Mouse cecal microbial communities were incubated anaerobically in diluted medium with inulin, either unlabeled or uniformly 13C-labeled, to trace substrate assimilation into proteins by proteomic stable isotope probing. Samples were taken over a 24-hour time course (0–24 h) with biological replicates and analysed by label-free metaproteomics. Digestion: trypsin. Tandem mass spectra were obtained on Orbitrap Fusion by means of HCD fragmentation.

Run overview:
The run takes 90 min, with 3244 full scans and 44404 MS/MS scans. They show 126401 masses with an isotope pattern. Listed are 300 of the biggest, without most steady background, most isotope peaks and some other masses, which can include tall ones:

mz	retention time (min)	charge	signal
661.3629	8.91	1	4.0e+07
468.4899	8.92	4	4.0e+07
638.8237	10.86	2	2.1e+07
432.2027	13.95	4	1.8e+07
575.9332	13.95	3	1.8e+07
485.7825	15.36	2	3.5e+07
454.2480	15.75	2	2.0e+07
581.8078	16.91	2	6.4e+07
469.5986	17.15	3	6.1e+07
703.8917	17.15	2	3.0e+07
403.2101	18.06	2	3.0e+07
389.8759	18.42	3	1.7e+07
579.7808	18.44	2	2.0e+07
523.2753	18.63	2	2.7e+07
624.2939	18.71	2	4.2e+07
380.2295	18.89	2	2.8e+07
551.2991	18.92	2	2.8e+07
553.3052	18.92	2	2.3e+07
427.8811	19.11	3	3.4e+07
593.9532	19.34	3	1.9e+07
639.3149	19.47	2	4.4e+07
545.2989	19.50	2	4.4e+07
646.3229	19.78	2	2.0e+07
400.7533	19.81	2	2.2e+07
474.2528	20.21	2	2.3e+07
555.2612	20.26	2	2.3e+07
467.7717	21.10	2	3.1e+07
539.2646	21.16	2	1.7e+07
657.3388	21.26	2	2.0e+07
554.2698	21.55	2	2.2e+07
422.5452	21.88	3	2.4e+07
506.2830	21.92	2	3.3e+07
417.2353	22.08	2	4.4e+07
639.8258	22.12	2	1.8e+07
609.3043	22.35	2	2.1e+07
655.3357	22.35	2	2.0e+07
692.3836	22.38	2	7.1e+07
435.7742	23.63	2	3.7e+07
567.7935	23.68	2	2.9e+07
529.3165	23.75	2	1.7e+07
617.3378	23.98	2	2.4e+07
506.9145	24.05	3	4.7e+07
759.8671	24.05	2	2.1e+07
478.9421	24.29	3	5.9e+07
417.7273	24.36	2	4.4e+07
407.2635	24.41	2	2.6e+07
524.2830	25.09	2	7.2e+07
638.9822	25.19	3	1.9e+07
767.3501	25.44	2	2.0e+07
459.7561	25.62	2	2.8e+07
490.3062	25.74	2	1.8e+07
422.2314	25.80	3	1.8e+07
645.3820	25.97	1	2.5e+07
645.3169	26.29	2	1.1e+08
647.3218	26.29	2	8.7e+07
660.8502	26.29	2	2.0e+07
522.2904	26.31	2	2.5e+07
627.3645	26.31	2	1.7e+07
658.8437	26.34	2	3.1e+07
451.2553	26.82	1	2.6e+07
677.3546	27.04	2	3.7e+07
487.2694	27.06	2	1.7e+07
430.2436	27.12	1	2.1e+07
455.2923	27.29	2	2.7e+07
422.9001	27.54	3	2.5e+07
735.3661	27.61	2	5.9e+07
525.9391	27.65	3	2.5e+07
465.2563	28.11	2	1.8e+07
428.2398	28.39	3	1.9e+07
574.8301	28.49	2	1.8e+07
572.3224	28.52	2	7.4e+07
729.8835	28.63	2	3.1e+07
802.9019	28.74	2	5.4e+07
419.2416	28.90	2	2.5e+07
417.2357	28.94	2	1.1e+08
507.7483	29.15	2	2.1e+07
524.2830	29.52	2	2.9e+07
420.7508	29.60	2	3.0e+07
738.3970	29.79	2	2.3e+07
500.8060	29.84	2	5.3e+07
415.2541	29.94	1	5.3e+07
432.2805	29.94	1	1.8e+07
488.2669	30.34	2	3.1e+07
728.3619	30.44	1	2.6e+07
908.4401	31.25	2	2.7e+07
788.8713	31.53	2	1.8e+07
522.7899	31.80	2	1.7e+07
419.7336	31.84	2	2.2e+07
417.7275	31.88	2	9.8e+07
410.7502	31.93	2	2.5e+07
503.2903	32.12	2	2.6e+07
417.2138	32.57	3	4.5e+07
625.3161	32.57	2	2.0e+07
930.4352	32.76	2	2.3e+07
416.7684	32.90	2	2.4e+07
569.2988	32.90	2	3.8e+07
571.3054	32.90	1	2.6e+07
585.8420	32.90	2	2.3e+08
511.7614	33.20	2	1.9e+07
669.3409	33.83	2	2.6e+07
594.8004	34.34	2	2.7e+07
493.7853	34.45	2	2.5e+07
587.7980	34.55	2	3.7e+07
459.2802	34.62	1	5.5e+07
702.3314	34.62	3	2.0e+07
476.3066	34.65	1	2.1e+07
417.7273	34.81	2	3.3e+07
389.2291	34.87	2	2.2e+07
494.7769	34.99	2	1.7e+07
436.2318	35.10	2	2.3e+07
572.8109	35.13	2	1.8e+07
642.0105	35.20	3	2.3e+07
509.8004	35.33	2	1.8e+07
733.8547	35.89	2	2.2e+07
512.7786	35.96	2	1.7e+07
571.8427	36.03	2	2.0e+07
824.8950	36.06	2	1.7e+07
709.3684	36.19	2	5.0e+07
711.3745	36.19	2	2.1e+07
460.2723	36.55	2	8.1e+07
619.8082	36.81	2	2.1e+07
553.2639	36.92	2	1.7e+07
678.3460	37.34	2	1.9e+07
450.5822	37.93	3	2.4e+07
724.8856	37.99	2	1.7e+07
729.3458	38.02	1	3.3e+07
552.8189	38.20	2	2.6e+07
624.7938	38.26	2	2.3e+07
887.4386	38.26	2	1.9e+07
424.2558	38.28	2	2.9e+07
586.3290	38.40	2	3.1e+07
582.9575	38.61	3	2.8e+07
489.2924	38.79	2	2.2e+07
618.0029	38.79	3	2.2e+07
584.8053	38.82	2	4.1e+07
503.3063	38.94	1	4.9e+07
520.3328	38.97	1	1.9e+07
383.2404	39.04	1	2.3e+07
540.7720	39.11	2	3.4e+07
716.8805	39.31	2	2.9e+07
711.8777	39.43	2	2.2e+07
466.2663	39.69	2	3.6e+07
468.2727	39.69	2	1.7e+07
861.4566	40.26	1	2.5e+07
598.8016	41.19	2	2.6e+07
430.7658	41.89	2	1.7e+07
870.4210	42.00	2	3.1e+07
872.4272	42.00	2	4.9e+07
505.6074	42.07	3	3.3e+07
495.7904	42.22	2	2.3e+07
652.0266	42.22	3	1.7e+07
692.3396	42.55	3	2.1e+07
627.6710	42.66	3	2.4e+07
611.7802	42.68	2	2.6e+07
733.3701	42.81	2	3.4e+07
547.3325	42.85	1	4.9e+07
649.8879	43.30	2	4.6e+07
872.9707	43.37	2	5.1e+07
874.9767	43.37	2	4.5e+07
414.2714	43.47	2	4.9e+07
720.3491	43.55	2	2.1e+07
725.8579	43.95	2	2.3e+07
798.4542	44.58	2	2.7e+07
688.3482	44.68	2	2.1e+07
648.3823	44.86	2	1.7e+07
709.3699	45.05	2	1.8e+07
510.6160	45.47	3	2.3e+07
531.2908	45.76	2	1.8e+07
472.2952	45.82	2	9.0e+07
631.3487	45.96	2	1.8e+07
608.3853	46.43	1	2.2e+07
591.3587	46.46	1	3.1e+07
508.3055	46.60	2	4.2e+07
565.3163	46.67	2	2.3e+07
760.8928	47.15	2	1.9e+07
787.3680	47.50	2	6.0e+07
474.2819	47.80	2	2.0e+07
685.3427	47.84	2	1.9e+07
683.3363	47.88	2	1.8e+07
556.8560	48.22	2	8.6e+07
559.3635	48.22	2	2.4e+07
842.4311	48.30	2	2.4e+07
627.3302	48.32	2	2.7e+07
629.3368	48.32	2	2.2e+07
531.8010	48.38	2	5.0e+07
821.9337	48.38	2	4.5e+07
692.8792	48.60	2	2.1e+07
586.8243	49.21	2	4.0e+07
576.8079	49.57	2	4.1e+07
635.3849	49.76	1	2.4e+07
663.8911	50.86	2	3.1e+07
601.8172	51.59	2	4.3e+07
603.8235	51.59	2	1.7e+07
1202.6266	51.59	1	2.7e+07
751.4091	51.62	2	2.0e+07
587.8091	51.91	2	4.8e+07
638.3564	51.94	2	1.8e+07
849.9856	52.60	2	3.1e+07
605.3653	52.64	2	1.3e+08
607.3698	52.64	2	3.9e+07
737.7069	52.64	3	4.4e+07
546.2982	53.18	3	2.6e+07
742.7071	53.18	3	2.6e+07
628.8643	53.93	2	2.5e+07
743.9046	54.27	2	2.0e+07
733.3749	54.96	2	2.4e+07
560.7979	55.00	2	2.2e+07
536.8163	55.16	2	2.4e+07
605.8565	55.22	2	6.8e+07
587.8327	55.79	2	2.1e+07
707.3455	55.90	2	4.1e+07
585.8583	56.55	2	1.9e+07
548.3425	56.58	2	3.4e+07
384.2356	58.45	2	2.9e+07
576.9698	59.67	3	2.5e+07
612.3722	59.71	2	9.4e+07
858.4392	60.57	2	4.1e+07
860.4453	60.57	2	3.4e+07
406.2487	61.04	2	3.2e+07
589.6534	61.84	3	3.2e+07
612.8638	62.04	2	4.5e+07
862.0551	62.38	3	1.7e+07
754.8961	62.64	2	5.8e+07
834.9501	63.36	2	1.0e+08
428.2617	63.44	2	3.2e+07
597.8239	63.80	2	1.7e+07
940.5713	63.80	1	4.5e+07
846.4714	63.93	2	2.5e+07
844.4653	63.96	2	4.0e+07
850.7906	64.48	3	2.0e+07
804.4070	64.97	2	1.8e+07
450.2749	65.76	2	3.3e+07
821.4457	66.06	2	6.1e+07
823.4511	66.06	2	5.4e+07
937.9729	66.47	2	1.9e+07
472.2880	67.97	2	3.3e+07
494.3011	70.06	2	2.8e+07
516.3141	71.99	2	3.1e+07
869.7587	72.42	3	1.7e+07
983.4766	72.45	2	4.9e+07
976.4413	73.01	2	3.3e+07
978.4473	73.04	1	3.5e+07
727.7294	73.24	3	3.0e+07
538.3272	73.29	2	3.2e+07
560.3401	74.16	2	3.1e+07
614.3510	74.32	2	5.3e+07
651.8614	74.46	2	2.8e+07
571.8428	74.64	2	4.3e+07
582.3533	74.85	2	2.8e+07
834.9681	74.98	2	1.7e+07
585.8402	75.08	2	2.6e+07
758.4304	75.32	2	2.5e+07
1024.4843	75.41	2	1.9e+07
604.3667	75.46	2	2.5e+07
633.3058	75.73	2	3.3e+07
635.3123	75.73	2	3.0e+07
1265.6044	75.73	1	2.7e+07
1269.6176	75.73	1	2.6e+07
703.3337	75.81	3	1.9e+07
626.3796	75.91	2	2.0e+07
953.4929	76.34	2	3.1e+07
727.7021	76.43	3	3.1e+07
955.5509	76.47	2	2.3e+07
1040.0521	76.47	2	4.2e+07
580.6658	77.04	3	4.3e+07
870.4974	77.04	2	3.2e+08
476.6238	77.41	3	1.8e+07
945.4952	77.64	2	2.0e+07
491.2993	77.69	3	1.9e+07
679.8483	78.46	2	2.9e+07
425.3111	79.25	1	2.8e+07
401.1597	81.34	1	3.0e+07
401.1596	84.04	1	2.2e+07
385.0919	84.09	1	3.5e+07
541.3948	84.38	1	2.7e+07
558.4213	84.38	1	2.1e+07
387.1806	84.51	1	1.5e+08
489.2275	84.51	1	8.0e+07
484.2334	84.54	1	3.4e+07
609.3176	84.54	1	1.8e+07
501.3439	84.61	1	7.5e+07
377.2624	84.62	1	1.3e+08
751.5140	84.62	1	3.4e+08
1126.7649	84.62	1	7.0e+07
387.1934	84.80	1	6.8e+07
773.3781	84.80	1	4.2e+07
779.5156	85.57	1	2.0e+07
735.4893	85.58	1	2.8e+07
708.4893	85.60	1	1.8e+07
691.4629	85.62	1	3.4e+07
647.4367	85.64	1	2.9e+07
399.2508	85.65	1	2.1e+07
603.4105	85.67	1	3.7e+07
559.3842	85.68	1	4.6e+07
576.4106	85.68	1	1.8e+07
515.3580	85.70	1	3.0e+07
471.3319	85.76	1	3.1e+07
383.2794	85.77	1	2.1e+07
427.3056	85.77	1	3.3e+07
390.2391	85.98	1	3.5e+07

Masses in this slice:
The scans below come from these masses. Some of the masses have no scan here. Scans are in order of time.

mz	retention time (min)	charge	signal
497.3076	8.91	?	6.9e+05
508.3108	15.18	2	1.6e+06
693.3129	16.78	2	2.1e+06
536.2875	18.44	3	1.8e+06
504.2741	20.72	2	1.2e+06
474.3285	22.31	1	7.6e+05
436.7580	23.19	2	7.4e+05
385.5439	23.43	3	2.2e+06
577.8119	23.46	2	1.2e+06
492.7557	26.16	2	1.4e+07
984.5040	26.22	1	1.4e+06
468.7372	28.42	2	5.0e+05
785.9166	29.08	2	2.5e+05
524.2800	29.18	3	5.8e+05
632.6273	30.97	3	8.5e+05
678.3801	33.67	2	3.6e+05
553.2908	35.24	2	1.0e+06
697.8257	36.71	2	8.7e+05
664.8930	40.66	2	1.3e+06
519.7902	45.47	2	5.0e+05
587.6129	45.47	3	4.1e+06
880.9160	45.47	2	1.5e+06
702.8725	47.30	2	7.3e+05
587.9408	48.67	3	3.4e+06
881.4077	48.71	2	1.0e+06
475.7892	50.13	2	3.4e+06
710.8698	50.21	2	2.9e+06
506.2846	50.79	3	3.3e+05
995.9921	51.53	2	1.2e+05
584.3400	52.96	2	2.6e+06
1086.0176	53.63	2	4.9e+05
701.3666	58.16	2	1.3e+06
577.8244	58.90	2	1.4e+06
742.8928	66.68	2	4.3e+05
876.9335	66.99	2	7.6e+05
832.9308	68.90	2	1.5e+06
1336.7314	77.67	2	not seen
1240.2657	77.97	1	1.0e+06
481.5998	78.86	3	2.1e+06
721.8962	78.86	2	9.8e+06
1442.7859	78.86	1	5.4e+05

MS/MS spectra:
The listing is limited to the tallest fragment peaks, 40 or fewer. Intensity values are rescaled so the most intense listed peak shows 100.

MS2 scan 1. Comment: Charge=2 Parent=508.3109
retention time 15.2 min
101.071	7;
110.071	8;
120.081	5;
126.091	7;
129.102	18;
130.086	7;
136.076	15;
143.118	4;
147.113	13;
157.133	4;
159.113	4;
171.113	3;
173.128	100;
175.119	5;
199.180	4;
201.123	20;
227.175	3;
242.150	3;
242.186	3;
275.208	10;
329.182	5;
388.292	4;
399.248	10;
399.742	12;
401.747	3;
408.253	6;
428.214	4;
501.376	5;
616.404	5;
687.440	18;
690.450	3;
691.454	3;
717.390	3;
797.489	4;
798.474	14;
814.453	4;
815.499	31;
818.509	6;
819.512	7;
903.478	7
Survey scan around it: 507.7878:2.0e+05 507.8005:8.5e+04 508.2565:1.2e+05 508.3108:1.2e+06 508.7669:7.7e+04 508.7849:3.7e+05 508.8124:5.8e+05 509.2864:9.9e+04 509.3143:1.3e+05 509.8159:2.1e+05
Matches:
1. SIQADIIKK (high, 99%)
Peak annotations:
imm. Q 101.071
y1-H2O 129.102
y1-NH3 130.086
y1 147.113
a2 173.128
internal II-CO 199.180
b2 201.123
internal II 227.175
internal IQ 242.150
internal IK 242.186
y2 275.208
b3 329.182
y3 388.292
y7-H2O(2+) 399.248
y7-NH3(2+) 399.742
y7(2+) 408.253
internal IQAD 428.214
y4 501.376
y5 616.404
y6 687.440
y7-H2O 797.489
y7-NH3 798.474
y7 815.499

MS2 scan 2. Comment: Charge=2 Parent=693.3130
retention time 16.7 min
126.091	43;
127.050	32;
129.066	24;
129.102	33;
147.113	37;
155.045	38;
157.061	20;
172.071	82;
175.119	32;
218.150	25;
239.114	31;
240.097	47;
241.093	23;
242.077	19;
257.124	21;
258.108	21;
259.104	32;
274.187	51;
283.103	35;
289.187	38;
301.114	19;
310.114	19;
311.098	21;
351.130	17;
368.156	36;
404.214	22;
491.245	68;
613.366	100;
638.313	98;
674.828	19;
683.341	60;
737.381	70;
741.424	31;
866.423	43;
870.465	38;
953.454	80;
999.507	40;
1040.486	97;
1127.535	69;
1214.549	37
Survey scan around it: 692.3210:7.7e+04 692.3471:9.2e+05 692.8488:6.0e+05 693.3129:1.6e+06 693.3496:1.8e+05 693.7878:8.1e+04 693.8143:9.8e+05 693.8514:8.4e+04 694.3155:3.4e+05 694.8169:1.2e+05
Matches:
1. GNSSSSEVFSDAAK (high, 99%)
Peak annotations:
y1-H2O 129.102
y1 147.113
b2-NH3 155.045
b2 172.071
y2 218.150
b3-H2O 241.093
b3-NH3 242.077
internal DAA 258.108
b3 259.104
y3 289.187
y4 404.214
y5 491.245
y6 638.313
y7 737.381
y8 866.423
y9 953.454
y10 1040.486
y12 1214.549

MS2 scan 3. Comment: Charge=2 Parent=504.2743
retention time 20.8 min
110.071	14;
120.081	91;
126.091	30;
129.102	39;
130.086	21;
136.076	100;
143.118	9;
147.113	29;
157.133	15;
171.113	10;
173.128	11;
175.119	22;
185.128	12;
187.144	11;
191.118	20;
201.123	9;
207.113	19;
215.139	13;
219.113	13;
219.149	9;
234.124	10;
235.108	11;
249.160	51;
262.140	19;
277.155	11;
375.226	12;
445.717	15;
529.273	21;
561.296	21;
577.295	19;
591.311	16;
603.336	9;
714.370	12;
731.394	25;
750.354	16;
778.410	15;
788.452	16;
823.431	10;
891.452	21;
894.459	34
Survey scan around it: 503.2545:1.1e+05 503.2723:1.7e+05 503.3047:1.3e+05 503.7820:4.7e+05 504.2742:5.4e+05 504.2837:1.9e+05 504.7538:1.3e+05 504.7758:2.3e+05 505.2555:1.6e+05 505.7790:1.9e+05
Matches:
1. IYQEVLDK (high, 99%)
Peak annotations:
y1-H2O 129.102
y1-NH3 130.086
imm. Y 136.076
y1 147.113
a2 249.160
y2 262.140
b2 277.155
y3 375.226
y5 603.336
y6-NH3 714.370
y6 731.394
y7 894.459

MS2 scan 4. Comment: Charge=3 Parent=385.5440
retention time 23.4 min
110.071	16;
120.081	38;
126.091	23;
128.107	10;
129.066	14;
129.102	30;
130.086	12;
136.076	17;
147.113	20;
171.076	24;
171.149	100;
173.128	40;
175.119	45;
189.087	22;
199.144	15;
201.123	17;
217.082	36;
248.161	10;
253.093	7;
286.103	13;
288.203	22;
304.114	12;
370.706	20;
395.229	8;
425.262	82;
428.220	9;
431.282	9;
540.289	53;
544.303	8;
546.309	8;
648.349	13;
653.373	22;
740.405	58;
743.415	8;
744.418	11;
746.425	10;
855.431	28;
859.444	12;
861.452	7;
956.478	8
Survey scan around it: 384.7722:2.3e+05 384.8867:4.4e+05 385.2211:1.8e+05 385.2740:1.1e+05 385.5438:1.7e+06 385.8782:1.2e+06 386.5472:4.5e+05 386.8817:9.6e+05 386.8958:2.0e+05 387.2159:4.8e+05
Matches:
1. VVTDSLDHLR (high, 99%)
Peak annotations:
imm. H 110.071
a2 171.149
internal VT-CO 173.128
y1 175.119
internal TD-CO 189.087
b2 199.144
internal VT 201.123
internal TD 217.082
internal DH 253.093
internal TDS-H2O 286.103
y2 288.203
internal TDS 304.114
y6(2+) 370.706
y3 425.262
y7(2+) 428.220
y4 540.289
y5 653.373
y6 740.405
y7 855.431
y8 956.478

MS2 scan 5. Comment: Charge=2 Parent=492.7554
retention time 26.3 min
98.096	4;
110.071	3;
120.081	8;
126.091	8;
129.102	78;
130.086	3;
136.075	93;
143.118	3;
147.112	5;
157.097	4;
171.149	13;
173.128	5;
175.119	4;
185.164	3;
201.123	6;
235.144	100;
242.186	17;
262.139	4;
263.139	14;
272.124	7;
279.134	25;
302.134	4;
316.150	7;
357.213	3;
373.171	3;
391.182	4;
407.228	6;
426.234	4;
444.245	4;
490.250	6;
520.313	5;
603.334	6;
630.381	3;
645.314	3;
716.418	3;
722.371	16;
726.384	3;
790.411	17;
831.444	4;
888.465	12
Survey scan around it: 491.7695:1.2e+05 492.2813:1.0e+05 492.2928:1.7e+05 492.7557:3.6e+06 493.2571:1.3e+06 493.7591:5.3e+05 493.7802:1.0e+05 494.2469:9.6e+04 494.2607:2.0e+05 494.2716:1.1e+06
Matches:
1. YVSDLKPY (fairly high, 95%)
Peak annotations:
imm. Y 136.075
a2 235.144
internal LK 242.186
b2 263.139
y2 279.134
internal VSD 302.134
internal SDL 316.150
internal DLK 357.213
y3 407.228
internal SDLK 444.245
y4 520.313
y6 722.371

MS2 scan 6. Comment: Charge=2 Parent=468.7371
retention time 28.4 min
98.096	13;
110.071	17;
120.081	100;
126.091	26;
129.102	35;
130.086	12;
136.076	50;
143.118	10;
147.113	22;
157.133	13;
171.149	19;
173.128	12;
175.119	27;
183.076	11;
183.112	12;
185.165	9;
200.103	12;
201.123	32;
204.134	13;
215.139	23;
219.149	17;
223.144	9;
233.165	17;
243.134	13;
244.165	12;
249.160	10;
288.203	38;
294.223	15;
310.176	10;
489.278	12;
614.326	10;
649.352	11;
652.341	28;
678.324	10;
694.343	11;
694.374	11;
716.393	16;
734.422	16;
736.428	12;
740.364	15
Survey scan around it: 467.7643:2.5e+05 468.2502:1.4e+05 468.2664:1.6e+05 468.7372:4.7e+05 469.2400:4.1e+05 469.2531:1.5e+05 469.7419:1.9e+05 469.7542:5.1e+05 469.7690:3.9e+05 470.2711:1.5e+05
Matches:
1. IEVDFEGK (fairly high, 90%)
Peak annotations:
imm. F 120.081
y1-H2O 129.102
y1-NH3 130.086
y1 147.113
y2 204.134
a2 215.139
b2 243.134
y6 694.343

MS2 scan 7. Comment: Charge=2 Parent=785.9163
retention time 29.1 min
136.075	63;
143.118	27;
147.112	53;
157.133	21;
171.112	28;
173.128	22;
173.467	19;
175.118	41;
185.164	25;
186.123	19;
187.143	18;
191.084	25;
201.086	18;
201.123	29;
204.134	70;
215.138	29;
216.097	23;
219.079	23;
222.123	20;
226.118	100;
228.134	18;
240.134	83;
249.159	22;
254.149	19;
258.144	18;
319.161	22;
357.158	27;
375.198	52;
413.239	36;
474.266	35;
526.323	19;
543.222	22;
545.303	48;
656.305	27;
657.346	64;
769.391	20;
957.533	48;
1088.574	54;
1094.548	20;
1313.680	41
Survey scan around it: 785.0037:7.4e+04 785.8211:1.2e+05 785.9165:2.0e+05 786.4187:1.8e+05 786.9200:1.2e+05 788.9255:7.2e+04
Matches:
1. EKPQMGEIIAVGNGK (high, 99%)
Peak annotations:
internal AV-CO 143.118
y1 147.112
internal AV 171.112
y2-H2O 186.123
y2 204.134
internal PQ 226.118
internal AVG 228.134
b2-H2O 240.134
b2 258.144
internal PQM 357.158
y4 375.198
internal GEII 413.239
y5 474.266
internal PQMGE 543.222
y6 545.303
internal PQMGEI 656.305
y13(2+) 657.346
y10 957.533
y11 1088.574
y13 1313.680

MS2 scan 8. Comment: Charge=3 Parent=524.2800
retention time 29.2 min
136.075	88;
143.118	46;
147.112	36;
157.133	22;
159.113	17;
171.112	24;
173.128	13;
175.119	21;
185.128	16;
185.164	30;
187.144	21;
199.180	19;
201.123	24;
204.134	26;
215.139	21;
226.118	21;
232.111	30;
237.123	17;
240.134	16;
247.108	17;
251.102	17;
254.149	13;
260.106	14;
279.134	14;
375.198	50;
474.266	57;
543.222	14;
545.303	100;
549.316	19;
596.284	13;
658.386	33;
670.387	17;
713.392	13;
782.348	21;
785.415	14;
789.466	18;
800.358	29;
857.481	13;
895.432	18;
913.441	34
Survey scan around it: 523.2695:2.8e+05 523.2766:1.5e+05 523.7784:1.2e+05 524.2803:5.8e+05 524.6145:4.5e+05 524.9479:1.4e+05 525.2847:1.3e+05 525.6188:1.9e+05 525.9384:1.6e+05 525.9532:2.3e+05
The same neutral mass as scan 7, at another charge and at about the same time. Recurring here: scan 7's y1, y2, y4, y5 and y6.
Matches:
1. EKPQMGEIIAVGNGK (high, 99%)
Peak annotations:
internal AV-CO 143.118
y1 147.112
internal IA-CO 157.133
internal AV 171.112
internal IA 185.128
y2 204.134
internal PQ 226.118
internal QM-CO 232.111
b2-H2O 240.134
internal QM 260.106
y4 375.198
y5 474.266
internal PQMGE 543.222
y6 545.303
b5-H2O 596.284
y7 658.386
b7-H2O 782.348
b7 800.358
b8-H2O 895.432
b8 913.441

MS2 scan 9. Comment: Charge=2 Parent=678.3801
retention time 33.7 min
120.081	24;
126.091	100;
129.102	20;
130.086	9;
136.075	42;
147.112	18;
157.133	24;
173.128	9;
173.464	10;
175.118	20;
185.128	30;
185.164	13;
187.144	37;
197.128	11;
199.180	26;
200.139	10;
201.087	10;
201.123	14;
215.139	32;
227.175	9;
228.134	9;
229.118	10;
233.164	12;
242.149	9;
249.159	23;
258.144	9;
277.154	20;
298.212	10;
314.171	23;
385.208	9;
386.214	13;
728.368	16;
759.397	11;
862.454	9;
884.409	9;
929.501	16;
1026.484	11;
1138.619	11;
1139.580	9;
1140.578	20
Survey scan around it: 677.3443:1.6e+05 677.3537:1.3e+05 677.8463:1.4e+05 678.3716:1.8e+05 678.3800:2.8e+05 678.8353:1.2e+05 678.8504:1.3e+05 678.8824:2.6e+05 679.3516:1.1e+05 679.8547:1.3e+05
Matches:
1. IAELAVVNN(deam)GVQK (low, 60%)
2. IAELAVVN(deam)NGVQK (very low, 10%)
3. IAELAVVNNGVQ(deam)K (very low, 10%)
4. anything else (very low, 20%)
The fragments leave the site open.
Peak annotations under the best match:
y1-H2O 129.102
y1-NH3 130.086
y1 147.112
a2 157.133
b2 185.128
y2-NH3 258.144
b3 314.171
y7 759.397
y9 929.501

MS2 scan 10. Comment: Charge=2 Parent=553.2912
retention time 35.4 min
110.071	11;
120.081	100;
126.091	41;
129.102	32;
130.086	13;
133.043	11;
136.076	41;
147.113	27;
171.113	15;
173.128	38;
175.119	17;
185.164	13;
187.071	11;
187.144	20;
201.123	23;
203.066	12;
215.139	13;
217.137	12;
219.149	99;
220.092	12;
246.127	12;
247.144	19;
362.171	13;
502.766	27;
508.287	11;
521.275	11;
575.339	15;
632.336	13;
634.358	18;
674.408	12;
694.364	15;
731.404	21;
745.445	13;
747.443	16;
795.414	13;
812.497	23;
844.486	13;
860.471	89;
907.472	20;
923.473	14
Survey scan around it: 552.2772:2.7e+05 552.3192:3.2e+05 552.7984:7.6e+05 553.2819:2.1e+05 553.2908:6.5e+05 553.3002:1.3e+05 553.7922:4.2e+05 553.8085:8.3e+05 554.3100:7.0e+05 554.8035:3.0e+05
Matches:
1. TPC(cam)LLTC(cam)IK (medium, 75%)
2. TPC(cam)LITC(cam)IK (very low, 20%)
Mass alone cannot separate the I and L versions.
Peak annotations under the best match:
y1-H2O 129.102
y1-NH3 130.086
imm. C(cam) 133.043
y1 147.113
a2 171.113
y8(2+) 502.766
y4 521.275
y5 634.358
y6 747.443
y7 907.472

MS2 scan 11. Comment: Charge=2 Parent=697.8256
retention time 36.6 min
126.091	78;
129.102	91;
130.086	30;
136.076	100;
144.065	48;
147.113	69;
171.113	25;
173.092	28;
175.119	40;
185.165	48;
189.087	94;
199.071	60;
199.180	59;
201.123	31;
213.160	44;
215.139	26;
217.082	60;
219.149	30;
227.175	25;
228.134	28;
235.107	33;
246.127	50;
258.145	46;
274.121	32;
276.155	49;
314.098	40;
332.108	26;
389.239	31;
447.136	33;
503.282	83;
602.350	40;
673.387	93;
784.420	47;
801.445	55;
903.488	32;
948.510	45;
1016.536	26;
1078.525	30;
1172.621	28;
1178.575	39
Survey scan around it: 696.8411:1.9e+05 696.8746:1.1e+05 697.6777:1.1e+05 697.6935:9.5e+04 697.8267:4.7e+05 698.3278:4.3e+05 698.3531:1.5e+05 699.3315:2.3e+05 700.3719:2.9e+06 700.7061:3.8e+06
Matches:
1. DTDDFQAVNIEK (high, 99%)
Peak annotations:
y1-H2O 129.102
y1-NH3 130.086
y1 147.113
internal AV 171.113
a2 189.087
b2-H2O 199.071
b2 217.082
internal NI 228.134
y2-H2O 258.145
y2 276.155
b3-H2O 314.098
b3 332.108
y3 389.239
b4 447.136
y4 503.282
y5 602.350
y6 673.387
y7-NH3 784.420
y7 801.445
y8 948.510
y10 1178.575

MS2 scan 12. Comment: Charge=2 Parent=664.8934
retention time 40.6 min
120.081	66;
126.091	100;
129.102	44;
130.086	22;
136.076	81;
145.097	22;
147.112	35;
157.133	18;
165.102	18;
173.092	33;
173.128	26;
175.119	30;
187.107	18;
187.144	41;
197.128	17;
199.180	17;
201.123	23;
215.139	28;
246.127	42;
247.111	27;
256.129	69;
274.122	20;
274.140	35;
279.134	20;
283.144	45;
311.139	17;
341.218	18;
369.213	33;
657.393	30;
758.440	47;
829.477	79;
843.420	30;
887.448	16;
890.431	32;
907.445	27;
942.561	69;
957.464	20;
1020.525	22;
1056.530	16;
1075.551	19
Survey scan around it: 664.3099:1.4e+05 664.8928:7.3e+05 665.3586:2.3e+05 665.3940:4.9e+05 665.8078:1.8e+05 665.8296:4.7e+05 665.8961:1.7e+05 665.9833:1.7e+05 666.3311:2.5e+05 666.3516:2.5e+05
Matches:
1. TATILATGGPSLVK (high, 99%)
Peak annotations:
y1-H2O 129.102
y1-NH3 130.086
a2 145.097
y1 147.112
b2 173.092
b3-H2O 256.129
b3 274.140
b4-H2O 369.213
y7 657.393
y8 758.440
y9 829.477
y10 942.561

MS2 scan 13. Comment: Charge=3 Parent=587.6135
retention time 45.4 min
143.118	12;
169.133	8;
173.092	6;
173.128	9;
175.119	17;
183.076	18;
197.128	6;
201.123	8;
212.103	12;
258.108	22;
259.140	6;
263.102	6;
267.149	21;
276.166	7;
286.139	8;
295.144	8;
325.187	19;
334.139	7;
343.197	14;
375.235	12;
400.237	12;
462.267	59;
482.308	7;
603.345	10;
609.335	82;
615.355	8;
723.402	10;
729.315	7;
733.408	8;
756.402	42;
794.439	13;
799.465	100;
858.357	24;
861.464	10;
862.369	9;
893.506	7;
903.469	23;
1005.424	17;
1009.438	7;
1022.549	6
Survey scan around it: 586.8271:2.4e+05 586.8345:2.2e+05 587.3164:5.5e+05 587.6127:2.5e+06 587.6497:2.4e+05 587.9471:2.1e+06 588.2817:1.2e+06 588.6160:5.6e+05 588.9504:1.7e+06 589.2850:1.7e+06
Matches:
1. AGGDKENGEFFFSVTR (high, 99%)
Peak annotations:
internal VT-CO 173.128
y1 175.119
internal VT 201.123
y2-NH3 259.140
internal FF-CO 267.149
y2 276.166
internal FF 295.144
internal GEF 334.139
y3 375.235
y4 462.267
y5 609.335
b8 729.315
y6 756.402
b9 858.357
y7 903.469
b10 1005.424

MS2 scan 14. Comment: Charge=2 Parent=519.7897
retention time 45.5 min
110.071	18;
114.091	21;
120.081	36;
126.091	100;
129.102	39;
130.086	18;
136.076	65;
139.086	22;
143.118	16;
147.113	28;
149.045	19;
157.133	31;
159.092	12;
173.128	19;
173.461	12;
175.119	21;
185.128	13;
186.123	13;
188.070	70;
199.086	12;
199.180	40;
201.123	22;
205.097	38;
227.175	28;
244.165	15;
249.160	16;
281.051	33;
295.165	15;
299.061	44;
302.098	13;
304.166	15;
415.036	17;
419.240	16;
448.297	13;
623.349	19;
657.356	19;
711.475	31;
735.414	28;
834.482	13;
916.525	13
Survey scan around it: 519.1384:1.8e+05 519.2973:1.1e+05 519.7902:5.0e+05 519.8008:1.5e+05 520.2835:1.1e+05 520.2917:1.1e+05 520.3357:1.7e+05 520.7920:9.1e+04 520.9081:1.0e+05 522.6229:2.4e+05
Matches:
1. GFVLDKGFR (medium, 65%)
2. anything else (very low, 35%)
Peak annotations:
imm. F 120.081
y1 175.119
b2 205.097
b3 304.166
y6 735.414
y7 834.482

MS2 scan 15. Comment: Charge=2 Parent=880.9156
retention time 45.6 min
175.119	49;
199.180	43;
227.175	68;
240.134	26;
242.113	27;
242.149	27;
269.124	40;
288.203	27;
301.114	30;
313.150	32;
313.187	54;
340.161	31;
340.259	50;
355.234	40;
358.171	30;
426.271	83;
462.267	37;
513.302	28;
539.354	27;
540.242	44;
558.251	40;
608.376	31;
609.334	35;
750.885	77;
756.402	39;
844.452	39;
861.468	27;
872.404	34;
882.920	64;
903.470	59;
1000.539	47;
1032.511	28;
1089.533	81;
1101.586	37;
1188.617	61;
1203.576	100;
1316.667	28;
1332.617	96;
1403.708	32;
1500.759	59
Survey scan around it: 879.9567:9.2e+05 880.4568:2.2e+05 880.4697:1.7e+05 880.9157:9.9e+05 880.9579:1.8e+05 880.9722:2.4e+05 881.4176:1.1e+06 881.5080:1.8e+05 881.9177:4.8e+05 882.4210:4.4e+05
Same neutral mass as scan 13, in a different charge state and at about the same time. Recurring here: scan 13's y1, y4, y5, y6 and y7.
Matches:
1. AGGDKENGEFFFSVTR (high, 99%)
Peak annotations:
y1 175.119
b4 301.114
internal GGDK 358.171
y4 462.267
b6-H2O 540.242
b6 558.251
y5 609.334
y6 756.402
precursor-NH3(2+) 872.404
y7 903.470
y8 1032.511
y9 1089.533
y10 1203.576
y11 1332.617
Apparently also in the isolation window: ASVPSGASTGVNEALELR (2+), giving y2 288.203, y7 844.452, y9 1000.539, y10 1101.586, y11 1188.617, y14 1403.708, y15 1500.759

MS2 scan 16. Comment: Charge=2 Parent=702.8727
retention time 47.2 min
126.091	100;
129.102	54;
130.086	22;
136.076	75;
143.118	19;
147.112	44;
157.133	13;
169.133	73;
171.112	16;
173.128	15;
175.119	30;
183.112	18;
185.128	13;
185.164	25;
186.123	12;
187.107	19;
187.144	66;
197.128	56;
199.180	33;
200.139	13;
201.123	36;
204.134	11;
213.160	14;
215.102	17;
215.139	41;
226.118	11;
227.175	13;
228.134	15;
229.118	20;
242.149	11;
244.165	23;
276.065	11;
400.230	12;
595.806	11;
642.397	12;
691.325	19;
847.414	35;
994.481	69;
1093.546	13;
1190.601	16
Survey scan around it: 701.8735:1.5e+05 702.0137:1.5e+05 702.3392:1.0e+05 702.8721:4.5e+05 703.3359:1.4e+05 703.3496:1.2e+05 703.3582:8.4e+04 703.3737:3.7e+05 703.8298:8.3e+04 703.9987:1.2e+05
Matches:
1. TIPVFGVDATDAAK (fairly high, 90%)
Peak annotations:
y1-H2O 129.102
y1-NH3 130.086
y1 147.112
a2 187.144
b2-H2O 197.128
y2-H2O 200.139
y2-NH3 201.123
b2 215.139
y12(2+) 595.806
y7 691.325
y9 847.414
y10 994.481
y11 1093.546
y12 1190.601

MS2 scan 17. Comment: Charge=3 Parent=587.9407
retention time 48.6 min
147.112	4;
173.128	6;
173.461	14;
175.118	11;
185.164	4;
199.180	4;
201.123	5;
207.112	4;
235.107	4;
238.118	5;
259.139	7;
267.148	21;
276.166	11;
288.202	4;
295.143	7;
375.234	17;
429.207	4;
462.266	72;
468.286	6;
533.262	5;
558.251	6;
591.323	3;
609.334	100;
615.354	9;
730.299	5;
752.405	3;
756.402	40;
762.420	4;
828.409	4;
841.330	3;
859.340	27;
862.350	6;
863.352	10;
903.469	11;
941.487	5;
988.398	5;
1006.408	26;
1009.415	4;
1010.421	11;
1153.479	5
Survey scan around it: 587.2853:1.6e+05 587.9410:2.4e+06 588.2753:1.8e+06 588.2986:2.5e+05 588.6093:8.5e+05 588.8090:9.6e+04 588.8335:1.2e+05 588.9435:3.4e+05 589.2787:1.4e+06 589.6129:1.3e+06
Against scan 13, this peptide measures about 0.98 Da heavier. Shared peaks include that scan's y1, y2, y3, y4, y5, y6 and y7. Moved by the same mass: scan 13's b8 to 730.299, b9 to 859.340, b10 to 1006.408.
Matches:
1. AGGDKEN(deam)GEFFFSVTR (fairly high, 95%)
Peak annotations:
internal VT-CO 173.128
y1 175.118
internal VT 201.123
internal FS-CO 207.112
internal FS 235.107
y2-NH3 259.139
internal FF-CO 267.148
y2 276.166
internal FF 295.143
y3 375.234
b5 429.207
y4 462.266
b6 558.251
y5-H2O 591.323
y5 609.334
b8 730.299
y6 756.402
b9-H2O 841.330
b9 859.340
y7 903.469
b10-H2O 988.398
b10 1006.408
b11 1153.479

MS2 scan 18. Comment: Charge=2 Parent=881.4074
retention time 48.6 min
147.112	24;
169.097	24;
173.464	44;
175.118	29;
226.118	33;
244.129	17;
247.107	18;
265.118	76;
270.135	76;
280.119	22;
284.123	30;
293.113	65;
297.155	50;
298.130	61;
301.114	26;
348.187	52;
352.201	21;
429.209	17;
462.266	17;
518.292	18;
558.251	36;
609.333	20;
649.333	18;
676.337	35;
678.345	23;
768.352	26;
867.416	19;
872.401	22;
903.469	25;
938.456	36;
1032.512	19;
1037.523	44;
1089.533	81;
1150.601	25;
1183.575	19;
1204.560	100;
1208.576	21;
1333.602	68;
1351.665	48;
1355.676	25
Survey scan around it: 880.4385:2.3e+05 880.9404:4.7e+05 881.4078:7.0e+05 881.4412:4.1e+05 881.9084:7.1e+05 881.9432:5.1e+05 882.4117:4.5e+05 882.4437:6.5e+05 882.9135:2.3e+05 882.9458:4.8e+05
Same neutral mass as scan 17, in a different charge state and at about the same time. Recurring here: scan 17's b5, b6, y1, y4, y5 and y7.
Matches:
1. AGGDKEN(deam)GEFFFSVTR (high, 99%)
Peak annotations:
y1 175.118
b4 301.114
b5 429.209
y4 462.266
b6 558.251
y5 609.333
precursor-H2O(2+) 872.401
y7 903.469
y8 1032.512
y9 1089.533
y10 1204.560
y11 1333.602

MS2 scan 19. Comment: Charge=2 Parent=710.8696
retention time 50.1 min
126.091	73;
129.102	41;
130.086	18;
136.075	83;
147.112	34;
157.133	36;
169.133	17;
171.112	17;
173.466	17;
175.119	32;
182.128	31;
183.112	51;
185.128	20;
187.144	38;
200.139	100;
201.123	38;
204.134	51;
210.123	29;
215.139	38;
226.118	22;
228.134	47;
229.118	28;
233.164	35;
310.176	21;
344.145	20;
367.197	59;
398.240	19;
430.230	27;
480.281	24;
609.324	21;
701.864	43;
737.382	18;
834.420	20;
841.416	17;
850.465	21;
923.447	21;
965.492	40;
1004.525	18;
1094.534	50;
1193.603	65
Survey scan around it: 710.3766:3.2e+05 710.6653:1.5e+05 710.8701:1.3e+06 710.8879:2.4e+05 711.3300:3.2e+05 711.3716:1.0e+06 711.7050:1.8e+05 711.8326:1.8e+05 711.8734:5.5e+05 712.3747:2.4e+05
Matches:
1. QVVEDLQELYGK (high, 99%)
Peak annotations:
y1-H2O 129.102
y1-NH3 130.086
imm. Y 136.075
y1 147.112
a2 200.139
internal VE-CO 201.123
y2 204.134
b2-H2O 210.123
b2 228.134
internal VE 229.118
b3-NH3 310.176
internal VED 344.145
y3 367.197
y4 480.281
y5 609.324
precursor-H2O(2+) 701.864
y6 737.382
y7 850.465
b8-H2O 923.447
y8 965.492
y9 1094.534
y10 1193.603

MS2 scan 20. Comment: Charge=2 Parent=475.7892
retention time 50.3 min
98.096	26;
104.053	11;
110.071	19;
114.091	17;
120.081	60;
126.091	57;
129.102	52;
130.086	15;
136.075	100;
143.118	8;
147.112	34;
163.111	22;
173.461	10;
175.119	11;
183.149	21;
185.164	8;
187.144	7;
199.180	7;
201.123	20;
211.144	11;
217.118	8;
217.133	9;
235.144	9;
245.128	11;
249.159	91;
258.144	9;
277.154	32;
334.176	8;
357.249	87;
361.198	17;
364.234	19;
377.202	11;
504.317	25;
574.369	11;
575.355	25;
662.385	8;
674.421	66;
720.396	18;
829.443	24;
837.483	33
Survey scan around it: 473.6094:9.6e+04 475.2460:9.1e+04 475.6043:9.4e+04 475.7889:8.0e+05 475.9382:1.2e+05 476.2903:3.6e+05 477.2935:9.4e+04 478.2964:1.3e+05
Matches:
1. IYVAFPIK (high, 99%)
Peak annotations:
imm. F 120.081
y1-H2O 129.102
y1-NH3 130.086
imm. Y 136.075
y1 147.112
internal PI-CO 183.149
internal PI 211.144
internal FP-CO 217.133
internal FP 245.128
a2 249.159
b2 277.154
internal YVA 334.176
y3 357.249
y4 504.317
y5 575.355
y6 674.421
y7 837.483

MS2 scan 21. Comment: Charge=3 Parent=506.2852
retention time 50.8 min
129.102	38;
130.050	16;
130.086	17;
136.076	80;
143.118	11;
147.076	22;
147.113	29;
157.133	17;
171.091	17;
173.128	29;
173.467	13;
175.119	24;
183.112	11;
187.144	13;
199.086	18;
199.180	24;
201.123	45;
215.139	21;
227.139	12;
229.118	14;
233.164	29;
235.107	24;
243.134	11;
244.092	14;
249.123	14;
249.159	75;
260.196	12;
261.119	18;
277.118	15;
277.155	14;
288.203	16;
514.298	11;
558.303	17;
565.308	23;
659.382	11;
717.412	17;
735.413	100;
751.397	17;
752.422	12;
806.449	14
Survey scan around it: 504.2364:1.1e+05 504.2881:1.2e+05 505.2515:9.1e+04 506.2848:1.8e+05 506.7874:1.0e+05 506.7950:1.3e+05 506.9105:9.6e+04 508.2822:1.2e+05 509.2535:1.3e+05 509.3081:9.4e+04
Matches:
1. GLLGSVM(ox)LDLDVLR (low, 50%)
2. SLSIRIDDELLNK via the M+1 peak (very low, 20%)
3. anything else (very low, 30%)
Different peptides fit this precursor.
Peak annotations under the best match:
a2 143.118
y1 175.119
y2 288.203

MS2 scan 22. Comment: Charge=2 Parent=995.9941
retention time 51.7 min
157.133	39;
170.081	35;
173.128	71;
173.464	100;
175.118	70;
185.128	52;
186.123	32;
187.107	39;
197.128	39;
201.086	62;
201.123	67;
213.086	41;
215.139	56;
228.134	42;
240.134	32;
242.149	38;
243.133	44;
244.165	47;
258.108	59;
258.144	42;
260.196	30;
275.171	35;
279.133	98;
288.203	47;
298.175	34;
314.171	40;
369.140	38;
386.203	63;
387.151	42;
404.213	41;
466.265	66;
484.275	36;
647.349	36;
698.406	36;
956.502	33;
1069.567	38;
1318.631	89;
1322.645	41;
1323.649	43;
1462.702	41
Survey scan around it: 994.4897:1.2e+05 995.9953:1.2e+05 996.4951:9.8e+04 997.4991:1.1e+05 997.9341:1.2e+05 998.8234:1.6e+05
Matches:
1. IAEGEAVSIEDEDLIEQK via the M+3 peak (fairly high, 85%)
2. anything else (very low, 15%)
Peak annotations:
a2 157.133
b2 185.128
internal AEG 258.108
y2-NH3 258.144
y2 275.171
b3 314.171
y3-H2O 386.203
internal AEGE 387.151
y3 404.213
internal LIEQ 484.275
y11 1318.631

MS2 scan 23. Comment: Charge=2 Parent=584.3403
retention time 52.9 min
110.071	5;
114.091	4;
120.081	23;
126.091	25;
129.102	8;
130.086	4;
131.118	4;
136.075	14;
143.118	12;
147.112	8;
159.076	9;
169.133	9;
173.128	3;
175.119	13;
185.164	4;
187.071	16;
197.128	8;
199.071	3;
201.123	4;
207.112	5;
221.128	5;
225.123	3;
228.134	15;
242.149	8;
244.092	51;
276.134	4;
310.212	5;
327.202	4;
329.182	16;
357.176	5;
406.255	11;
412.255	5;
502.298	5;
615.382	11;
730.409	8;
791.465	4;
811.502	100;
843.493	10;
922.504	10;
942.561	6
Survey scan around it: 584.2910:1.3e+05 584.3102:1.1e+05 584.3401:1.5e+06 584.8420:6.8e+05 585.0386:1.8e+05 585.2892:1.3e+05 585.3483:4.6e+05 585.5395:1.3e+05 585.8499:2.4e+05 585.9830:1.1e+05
Matches:
1. DAGIPVIVIDR (high, 99%)
Peak annotations:
a2 159.076
internal PV-CO 169.133
y1 175.119
b2 187.071
internal PV 197.128
internal AGI 242.149
b3 244.092
internal IPV 310.212
a4 329.182
b4 357.176
y7(2+) 406.255
y4 502.298
y5 615.382
y7 811.502

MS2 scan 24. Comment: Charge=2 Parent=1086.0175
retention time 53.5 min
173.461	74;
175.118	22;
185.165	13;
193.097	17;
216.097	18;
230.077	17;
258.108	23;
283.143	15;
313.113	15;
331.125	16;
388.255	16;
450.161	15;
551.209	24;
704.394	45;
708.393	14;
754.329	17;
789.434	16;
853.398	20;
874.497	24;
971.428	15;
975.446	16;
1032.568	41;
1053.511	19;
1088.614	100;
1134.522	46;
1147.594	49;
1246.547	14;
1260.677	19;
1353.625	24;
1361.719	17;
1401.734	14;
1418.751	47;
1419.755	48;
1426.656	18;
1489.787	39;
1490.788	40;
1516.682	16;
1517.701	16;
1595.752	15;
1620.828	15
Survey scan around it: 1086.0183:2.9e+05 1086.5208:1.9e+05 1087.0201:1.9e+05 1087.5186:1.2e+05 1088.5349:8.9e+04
Matches: no peptide assigned

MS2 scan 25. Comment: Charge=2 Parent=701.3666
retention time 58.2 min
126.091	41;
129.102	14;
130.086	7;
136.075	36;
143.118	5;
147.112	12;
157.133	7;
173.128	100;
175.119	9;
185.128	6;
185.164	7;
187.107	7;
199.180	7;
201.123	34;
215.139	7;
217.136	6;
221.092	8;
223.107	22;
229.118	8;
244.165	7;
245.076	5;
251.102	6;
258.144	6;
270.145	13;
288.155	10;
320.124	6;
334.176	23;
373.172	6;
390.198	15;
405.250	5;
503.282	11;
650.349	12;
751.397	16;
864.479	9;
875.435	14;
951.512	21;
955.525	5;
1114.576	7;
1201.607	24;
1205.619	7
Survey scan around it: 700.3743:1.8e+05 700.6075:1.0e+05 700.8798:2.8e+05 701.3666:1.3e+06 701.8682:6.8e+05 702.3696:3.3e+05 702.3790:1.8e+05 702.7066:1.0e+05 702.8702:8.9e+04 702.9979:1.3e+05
Matches:
1. SISYSLTFLNEK (high, 99%)
Peak annotations:
y1-H2O 129.102
y1-NH3 130.086
imm. Y 136.075
y1 147.112
a2 173.128
b2 201.123
internal LT 215.139
internal SY-CO 223.107
internal SY 251.102
y2-H2O 258.144
b3-H2O 270.145
b3 288.155
y3-NH3 373.172
y3 390.198
y4 503.282
y5 650.349
y6 751.397
y7 864.479
y8 951.512
y9 1114.576
y10 1201.607

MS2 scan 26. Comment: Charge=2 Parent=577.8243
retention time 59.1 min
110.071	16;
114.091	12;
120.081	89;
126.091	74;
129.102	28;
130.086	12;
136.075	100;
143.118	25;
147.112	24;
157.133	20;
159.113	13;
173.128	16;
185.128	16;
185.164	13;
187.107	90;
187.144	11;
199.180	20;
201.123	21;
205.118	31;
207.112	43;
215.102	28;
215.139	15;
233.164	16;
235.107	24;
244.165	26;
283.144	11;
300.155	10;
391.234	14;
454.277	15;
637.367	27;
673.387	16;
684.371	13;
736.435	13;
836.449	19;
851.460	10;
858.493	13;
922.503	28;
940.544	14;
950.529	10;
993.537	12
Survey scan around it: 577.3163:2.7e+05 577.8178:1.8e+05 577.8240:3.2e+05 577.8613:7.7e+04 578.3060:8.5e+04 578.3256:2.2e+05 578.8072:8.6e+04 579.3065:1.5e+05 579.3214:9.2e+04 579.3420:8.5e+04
Matches:
1. DVTSVIHVVSV (low, 55%)
2. anything else (low, 45%)
Peak annotations:
imm. H 110.071
a2 187.107
y2 205.118
b2 215.102
b8 851.460
y9 940.544
b9 950.529

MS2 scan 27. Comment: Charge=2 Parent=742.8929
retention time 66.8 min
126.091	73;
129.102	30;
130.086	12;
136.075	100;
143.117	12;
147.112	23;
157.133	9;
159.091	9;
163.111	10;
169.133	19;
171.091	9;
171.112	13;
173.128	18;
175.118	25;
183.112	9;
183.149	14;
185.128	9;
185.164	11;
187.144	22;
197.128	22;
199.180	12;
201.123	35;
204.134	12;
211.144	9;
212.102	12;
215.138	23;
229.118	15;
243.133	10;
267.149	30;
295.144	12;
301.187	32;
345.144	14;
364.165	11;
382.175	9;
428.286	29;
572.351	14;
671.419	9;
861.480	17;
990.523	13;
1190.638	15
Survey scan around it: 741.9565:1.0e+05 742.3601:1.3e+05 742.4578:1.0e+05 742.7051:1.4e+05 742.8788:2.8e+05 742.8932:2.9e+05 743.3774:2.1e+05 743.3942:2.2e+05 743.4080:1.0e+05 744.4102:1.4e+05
Matches:
1. FFSLEGVNYPALK (high, 99%)
Peak annotations:
y1-H2O 129.102
y1-NH3 130.086
imm. Y 136.075
y1 147.112
a2 267.149
b2 295.144
b3-H2O 364.165
b3 382.175
y4 428.286
y8 861.480
y9 990.523
y11 1190.638

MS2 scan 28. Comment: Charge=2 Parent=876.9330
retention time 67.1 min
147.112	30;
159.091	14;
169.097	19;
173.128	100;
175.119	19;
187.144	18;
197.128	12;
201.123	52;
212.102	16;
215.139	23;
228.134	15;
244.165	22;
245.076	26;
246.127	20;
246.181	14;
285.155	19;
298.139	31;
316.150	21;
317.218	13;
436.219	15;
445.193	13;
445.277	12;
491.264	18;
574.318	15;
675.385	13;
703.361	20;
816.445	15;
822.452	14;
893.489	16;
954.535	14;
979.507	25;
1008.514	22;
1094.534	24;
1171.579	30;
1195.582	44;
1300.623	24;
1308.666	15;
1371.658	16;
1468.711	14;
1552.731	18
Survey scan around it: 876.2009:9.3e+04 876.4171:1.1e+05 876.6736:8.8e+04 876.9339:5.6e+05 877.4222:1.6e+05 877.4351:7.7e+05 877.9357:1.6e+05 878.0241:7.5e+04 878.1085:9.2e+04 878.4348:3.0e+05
Matches:
1. TVDELTDYLEEQGLK (high, 99%)
Peak annotations:
y1 147.112
a2 173.128
internal LT-CO 187.144
internal LT-H2O 197.128
b2 201.123
internal LT 215.139
internal DE 245.076
b3-H2O 298.139
b3 316.150
y3 317.218
b4 445.193
y4 445.277
y5 574.318
y6 703.361
y7 816.445
y8 979.507
y9 1094.534
y10 1195.582
y11 1308.666
y13 1552.731

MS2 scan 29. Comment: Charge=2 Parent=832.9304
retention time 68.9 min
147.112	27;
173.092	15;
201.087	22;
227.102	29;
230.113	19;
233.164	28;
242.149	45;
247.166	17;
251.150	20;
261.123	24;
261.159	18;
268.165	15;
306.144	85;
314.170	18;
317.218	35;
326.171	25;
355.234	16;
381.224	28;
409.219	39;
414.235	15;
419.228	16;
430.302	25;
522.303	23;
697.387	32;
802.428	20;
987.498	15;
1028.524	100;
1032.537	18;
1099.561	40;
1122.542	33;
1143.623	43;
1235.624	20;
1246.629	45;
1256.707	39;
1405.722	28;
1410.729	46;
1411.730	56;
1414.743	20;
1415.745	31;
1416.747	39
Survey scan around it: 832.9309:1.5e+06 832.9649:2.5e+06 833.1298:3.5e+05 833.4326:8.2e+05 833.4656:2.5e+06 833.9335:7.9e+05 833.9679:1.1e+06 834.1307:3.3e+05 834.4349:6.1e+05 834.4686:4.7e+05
Matches:
1. SAFIFAPELNVEEAK (fairly high, 90%)
Peak annotations:
y1 147.112
b3 306.144
b4 419.228
y7 802.428
y9 1028.524
y10 1099.561
y11 1246.629
Apparently also in the isolation window: GTLHLNDELEILGIK (2+), giving y3 317.218, b4 409.219, y4 430.302, b5 522.303, b10 1122.542, y10 1143.623, b11 1235.624, y11 1256.707, b13 1405.722

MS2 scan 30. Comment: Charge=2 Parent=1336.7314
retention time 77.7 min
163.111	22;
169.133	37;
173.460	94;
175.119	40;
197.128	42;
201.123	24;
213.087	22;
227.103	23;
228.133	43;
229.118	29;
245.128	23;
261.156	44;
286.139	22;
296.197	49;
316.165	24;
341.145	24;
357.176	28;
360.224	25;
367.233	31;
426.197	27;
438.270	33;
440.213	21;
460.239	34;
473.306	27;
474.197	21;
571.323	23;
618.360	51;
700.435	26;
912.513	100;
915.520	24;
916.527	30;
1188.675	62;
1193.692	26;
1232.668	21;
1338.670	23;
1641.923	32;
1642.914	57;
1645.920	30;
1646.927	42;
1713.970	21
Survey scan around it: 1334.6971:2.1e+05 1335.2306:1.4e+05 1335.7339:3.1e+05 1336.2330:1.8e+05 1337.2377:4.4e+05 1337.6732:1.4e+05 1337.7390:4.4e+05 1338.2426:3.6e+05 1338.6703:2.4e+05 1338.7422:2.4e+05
Matches:
1. VEQSFPVVAAPSILGYVPDQVLVGGK via the M+3 peak (fairly high, 90%)
Peak annotations:
a2 201.123
b2 229.118
y3 261.156
internal PVV 296.197
internal PDQ 341.145
b3 357.176
y4 360.224
internal PVVA 367.233
b4-H2O 426.197
internal PVVAA 438.270
internal VPDQ 440.213
y5 473.306
y7 700.435
y9 912.513
y16 1641.923
y16 M+1 1642.914

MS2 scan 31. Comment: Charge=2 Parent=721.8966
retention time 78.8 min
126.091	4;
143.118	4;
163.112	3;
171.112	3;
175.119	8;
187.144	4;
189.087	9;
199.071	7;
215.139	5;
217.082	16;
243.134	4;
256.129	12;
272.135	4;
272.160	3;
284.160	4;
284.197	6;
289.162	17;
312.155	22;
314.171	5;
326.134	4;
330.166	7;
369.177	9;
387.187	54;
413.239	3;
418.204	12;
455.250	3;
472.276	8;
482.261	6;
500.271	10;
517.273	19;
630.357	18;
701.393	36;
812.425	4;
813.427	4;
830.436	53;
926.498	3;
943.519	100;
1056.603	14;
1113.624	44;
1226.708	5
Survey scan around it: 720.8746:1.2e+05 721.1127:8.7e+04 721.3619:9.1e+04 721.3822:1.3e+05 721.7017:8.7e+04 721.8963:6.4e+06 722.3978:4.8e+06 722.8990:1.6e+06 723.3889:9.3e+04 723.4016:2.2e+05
Matches:
1. DTLGILEAIVENR (high, 99%)
Peak annotations:
internal LG-CO 143.118
internal LG 171.112
y1 175.119
internal TL-CO 187.144
a2 189.087
b2-H2O 199.071
internal TL 215.139
b2 217.082
internal LE 243.134
y2-NH3 272.135
internal TLG 272.160
internal LGI 284.197
y2 289.162
b3-H2O 312.155
internal LEA 314.171
b3 330.166
b4-H2O 369.177
b4 387.187
internal GILE 413.239
y3 418.204
a5 472.276
b5-H2O 482.261
b5 500.271
y4 517.273
y5 630.357
y6 701.393
y7-H2O 812.425
b8 813.427
y7 830.436
y8-NH3 926.498
y8 943.519
y9 1056.603
y10 1113.624
y11 1226.708

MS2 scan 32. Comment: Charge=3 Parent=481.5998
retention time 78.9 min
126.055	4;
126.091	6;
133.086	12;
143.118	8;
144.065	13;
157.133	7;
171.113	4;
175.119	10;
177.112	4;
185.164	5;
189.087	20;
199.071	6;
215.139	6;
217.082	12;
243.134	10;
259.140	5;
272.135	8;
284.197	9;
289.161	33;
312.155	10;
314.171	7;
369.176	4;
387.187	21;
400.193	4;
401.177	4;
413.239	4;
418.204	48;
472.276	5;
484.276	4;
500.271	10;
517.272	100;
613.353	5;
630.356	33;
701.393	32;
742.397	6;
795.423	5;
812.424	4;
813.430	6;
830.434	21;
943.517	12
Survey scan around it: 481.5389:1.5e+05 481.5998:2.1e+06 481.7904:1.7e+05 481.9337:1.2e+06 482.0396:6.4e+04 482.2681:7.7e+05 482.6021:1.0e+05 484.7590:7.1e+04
Same neutral mass as scan 31, in a different charge state and at about the same time. The peaks in common include scan 31's y1, y2, y3, y4, y5, y6, y7 and y8.
Matches:
1. DTLGILEAIVENR (high, 99%)
Peak annotations:
internal LG-CO 143.118
internal LG 171.113
y1 175.119
a2 189.087
b2-H2O 199.071
internal TL 215.139
b2 217.082
internal LE 243.134
y4(2+) 259.140
y2-NH3 272.135
internal LGI 284.197
y2 289.161
b3-H2O 312.155
internal LEA 314.171
b4-H2O 369.176
b4 387.187
y3-H2O 400.193
y3-NH3 401.177
internal GILE 413.239
y3 418.204
a5 472.276
b5 500.271
y4 517.272
b6 613.353
y5 630.356
y6 701.393
b7 742.397
b8-H2O 795.423
y7-H2O 812.424
b8 813.430
y7 830.434
y8 943.517

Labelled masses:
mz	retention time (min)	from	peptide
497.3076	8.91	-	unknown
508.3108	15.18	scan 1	SIQADIIKK
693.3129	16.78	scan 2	GNSSSSEVFSDAAK
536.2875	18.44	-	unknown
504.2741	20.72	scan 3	IYQEVLDK
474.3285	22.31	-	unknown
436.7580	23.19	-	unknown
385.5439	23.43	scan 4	VVTDSLDHLR
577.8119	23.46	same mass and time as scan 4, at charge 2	VVTDSLDHLR
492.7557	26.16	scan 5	YVSDLKPY
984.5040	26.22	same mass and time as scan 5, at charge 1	YVSDLKPY
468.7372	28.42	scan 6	IEVDFEGK
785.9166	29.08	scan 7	EKPQMGEIIAVGNGK
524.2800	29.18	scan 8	EKPQMGEIIAVGNGK
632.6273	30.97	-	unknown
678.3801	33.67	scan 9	IAELAVVNN(deam)GVQK (site uncertain)
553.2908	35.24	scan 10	TPC(cam)LLTC(cam)IK (I or L uncertain)
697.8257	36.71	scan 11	DTDDFQAVNIEK
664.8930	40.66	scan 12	TATILATGGPSLVK
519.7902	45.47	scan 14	GFVLDKGFR (uncertain)
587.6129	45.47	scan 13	AGGDKENGEFFFSVTR
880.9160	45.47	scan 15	AGGDKENGEFFFSVTR
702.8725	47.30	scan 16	TIPVFGVDATDAAK
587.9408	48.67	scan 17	AGGDKEN(deam)GEFFFSVTR
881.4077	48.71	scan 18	AGGDKEN(deam)GEFFFSVTR
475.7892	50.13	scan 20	IYVAFPIK
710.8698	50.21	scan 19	QVVEDLQELYGK
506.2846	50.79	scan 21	GLLGSVM(ox)LDLDVLR (uncertain)
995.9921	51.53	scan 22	IAEGEAVSIEDEDLIEQK via the M+3 peak
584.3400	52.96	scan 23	DAGIPVIVIDR
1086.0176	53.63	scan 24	unknown
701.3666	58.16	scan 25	SISYSLTFLNEK
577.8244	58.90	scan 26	DVTSVIHVVSV (uncertain)
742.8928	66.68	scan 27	FFSLEGVNYPALK
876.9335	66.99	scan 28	TVDELTDYLEEQGLK
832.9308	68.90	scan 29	SAFIFAPELNVEEAK
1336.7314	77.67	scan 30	VEQSFPVVAAPSILGYVPDQVLVGGK via the M+3 peak
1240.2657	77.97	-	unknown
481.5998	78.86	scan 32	DTLGILEAIVENR
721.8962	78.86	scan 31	DTLGILEAIVENR
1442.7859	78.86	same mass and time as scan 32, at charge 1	DTLGILEAIVENR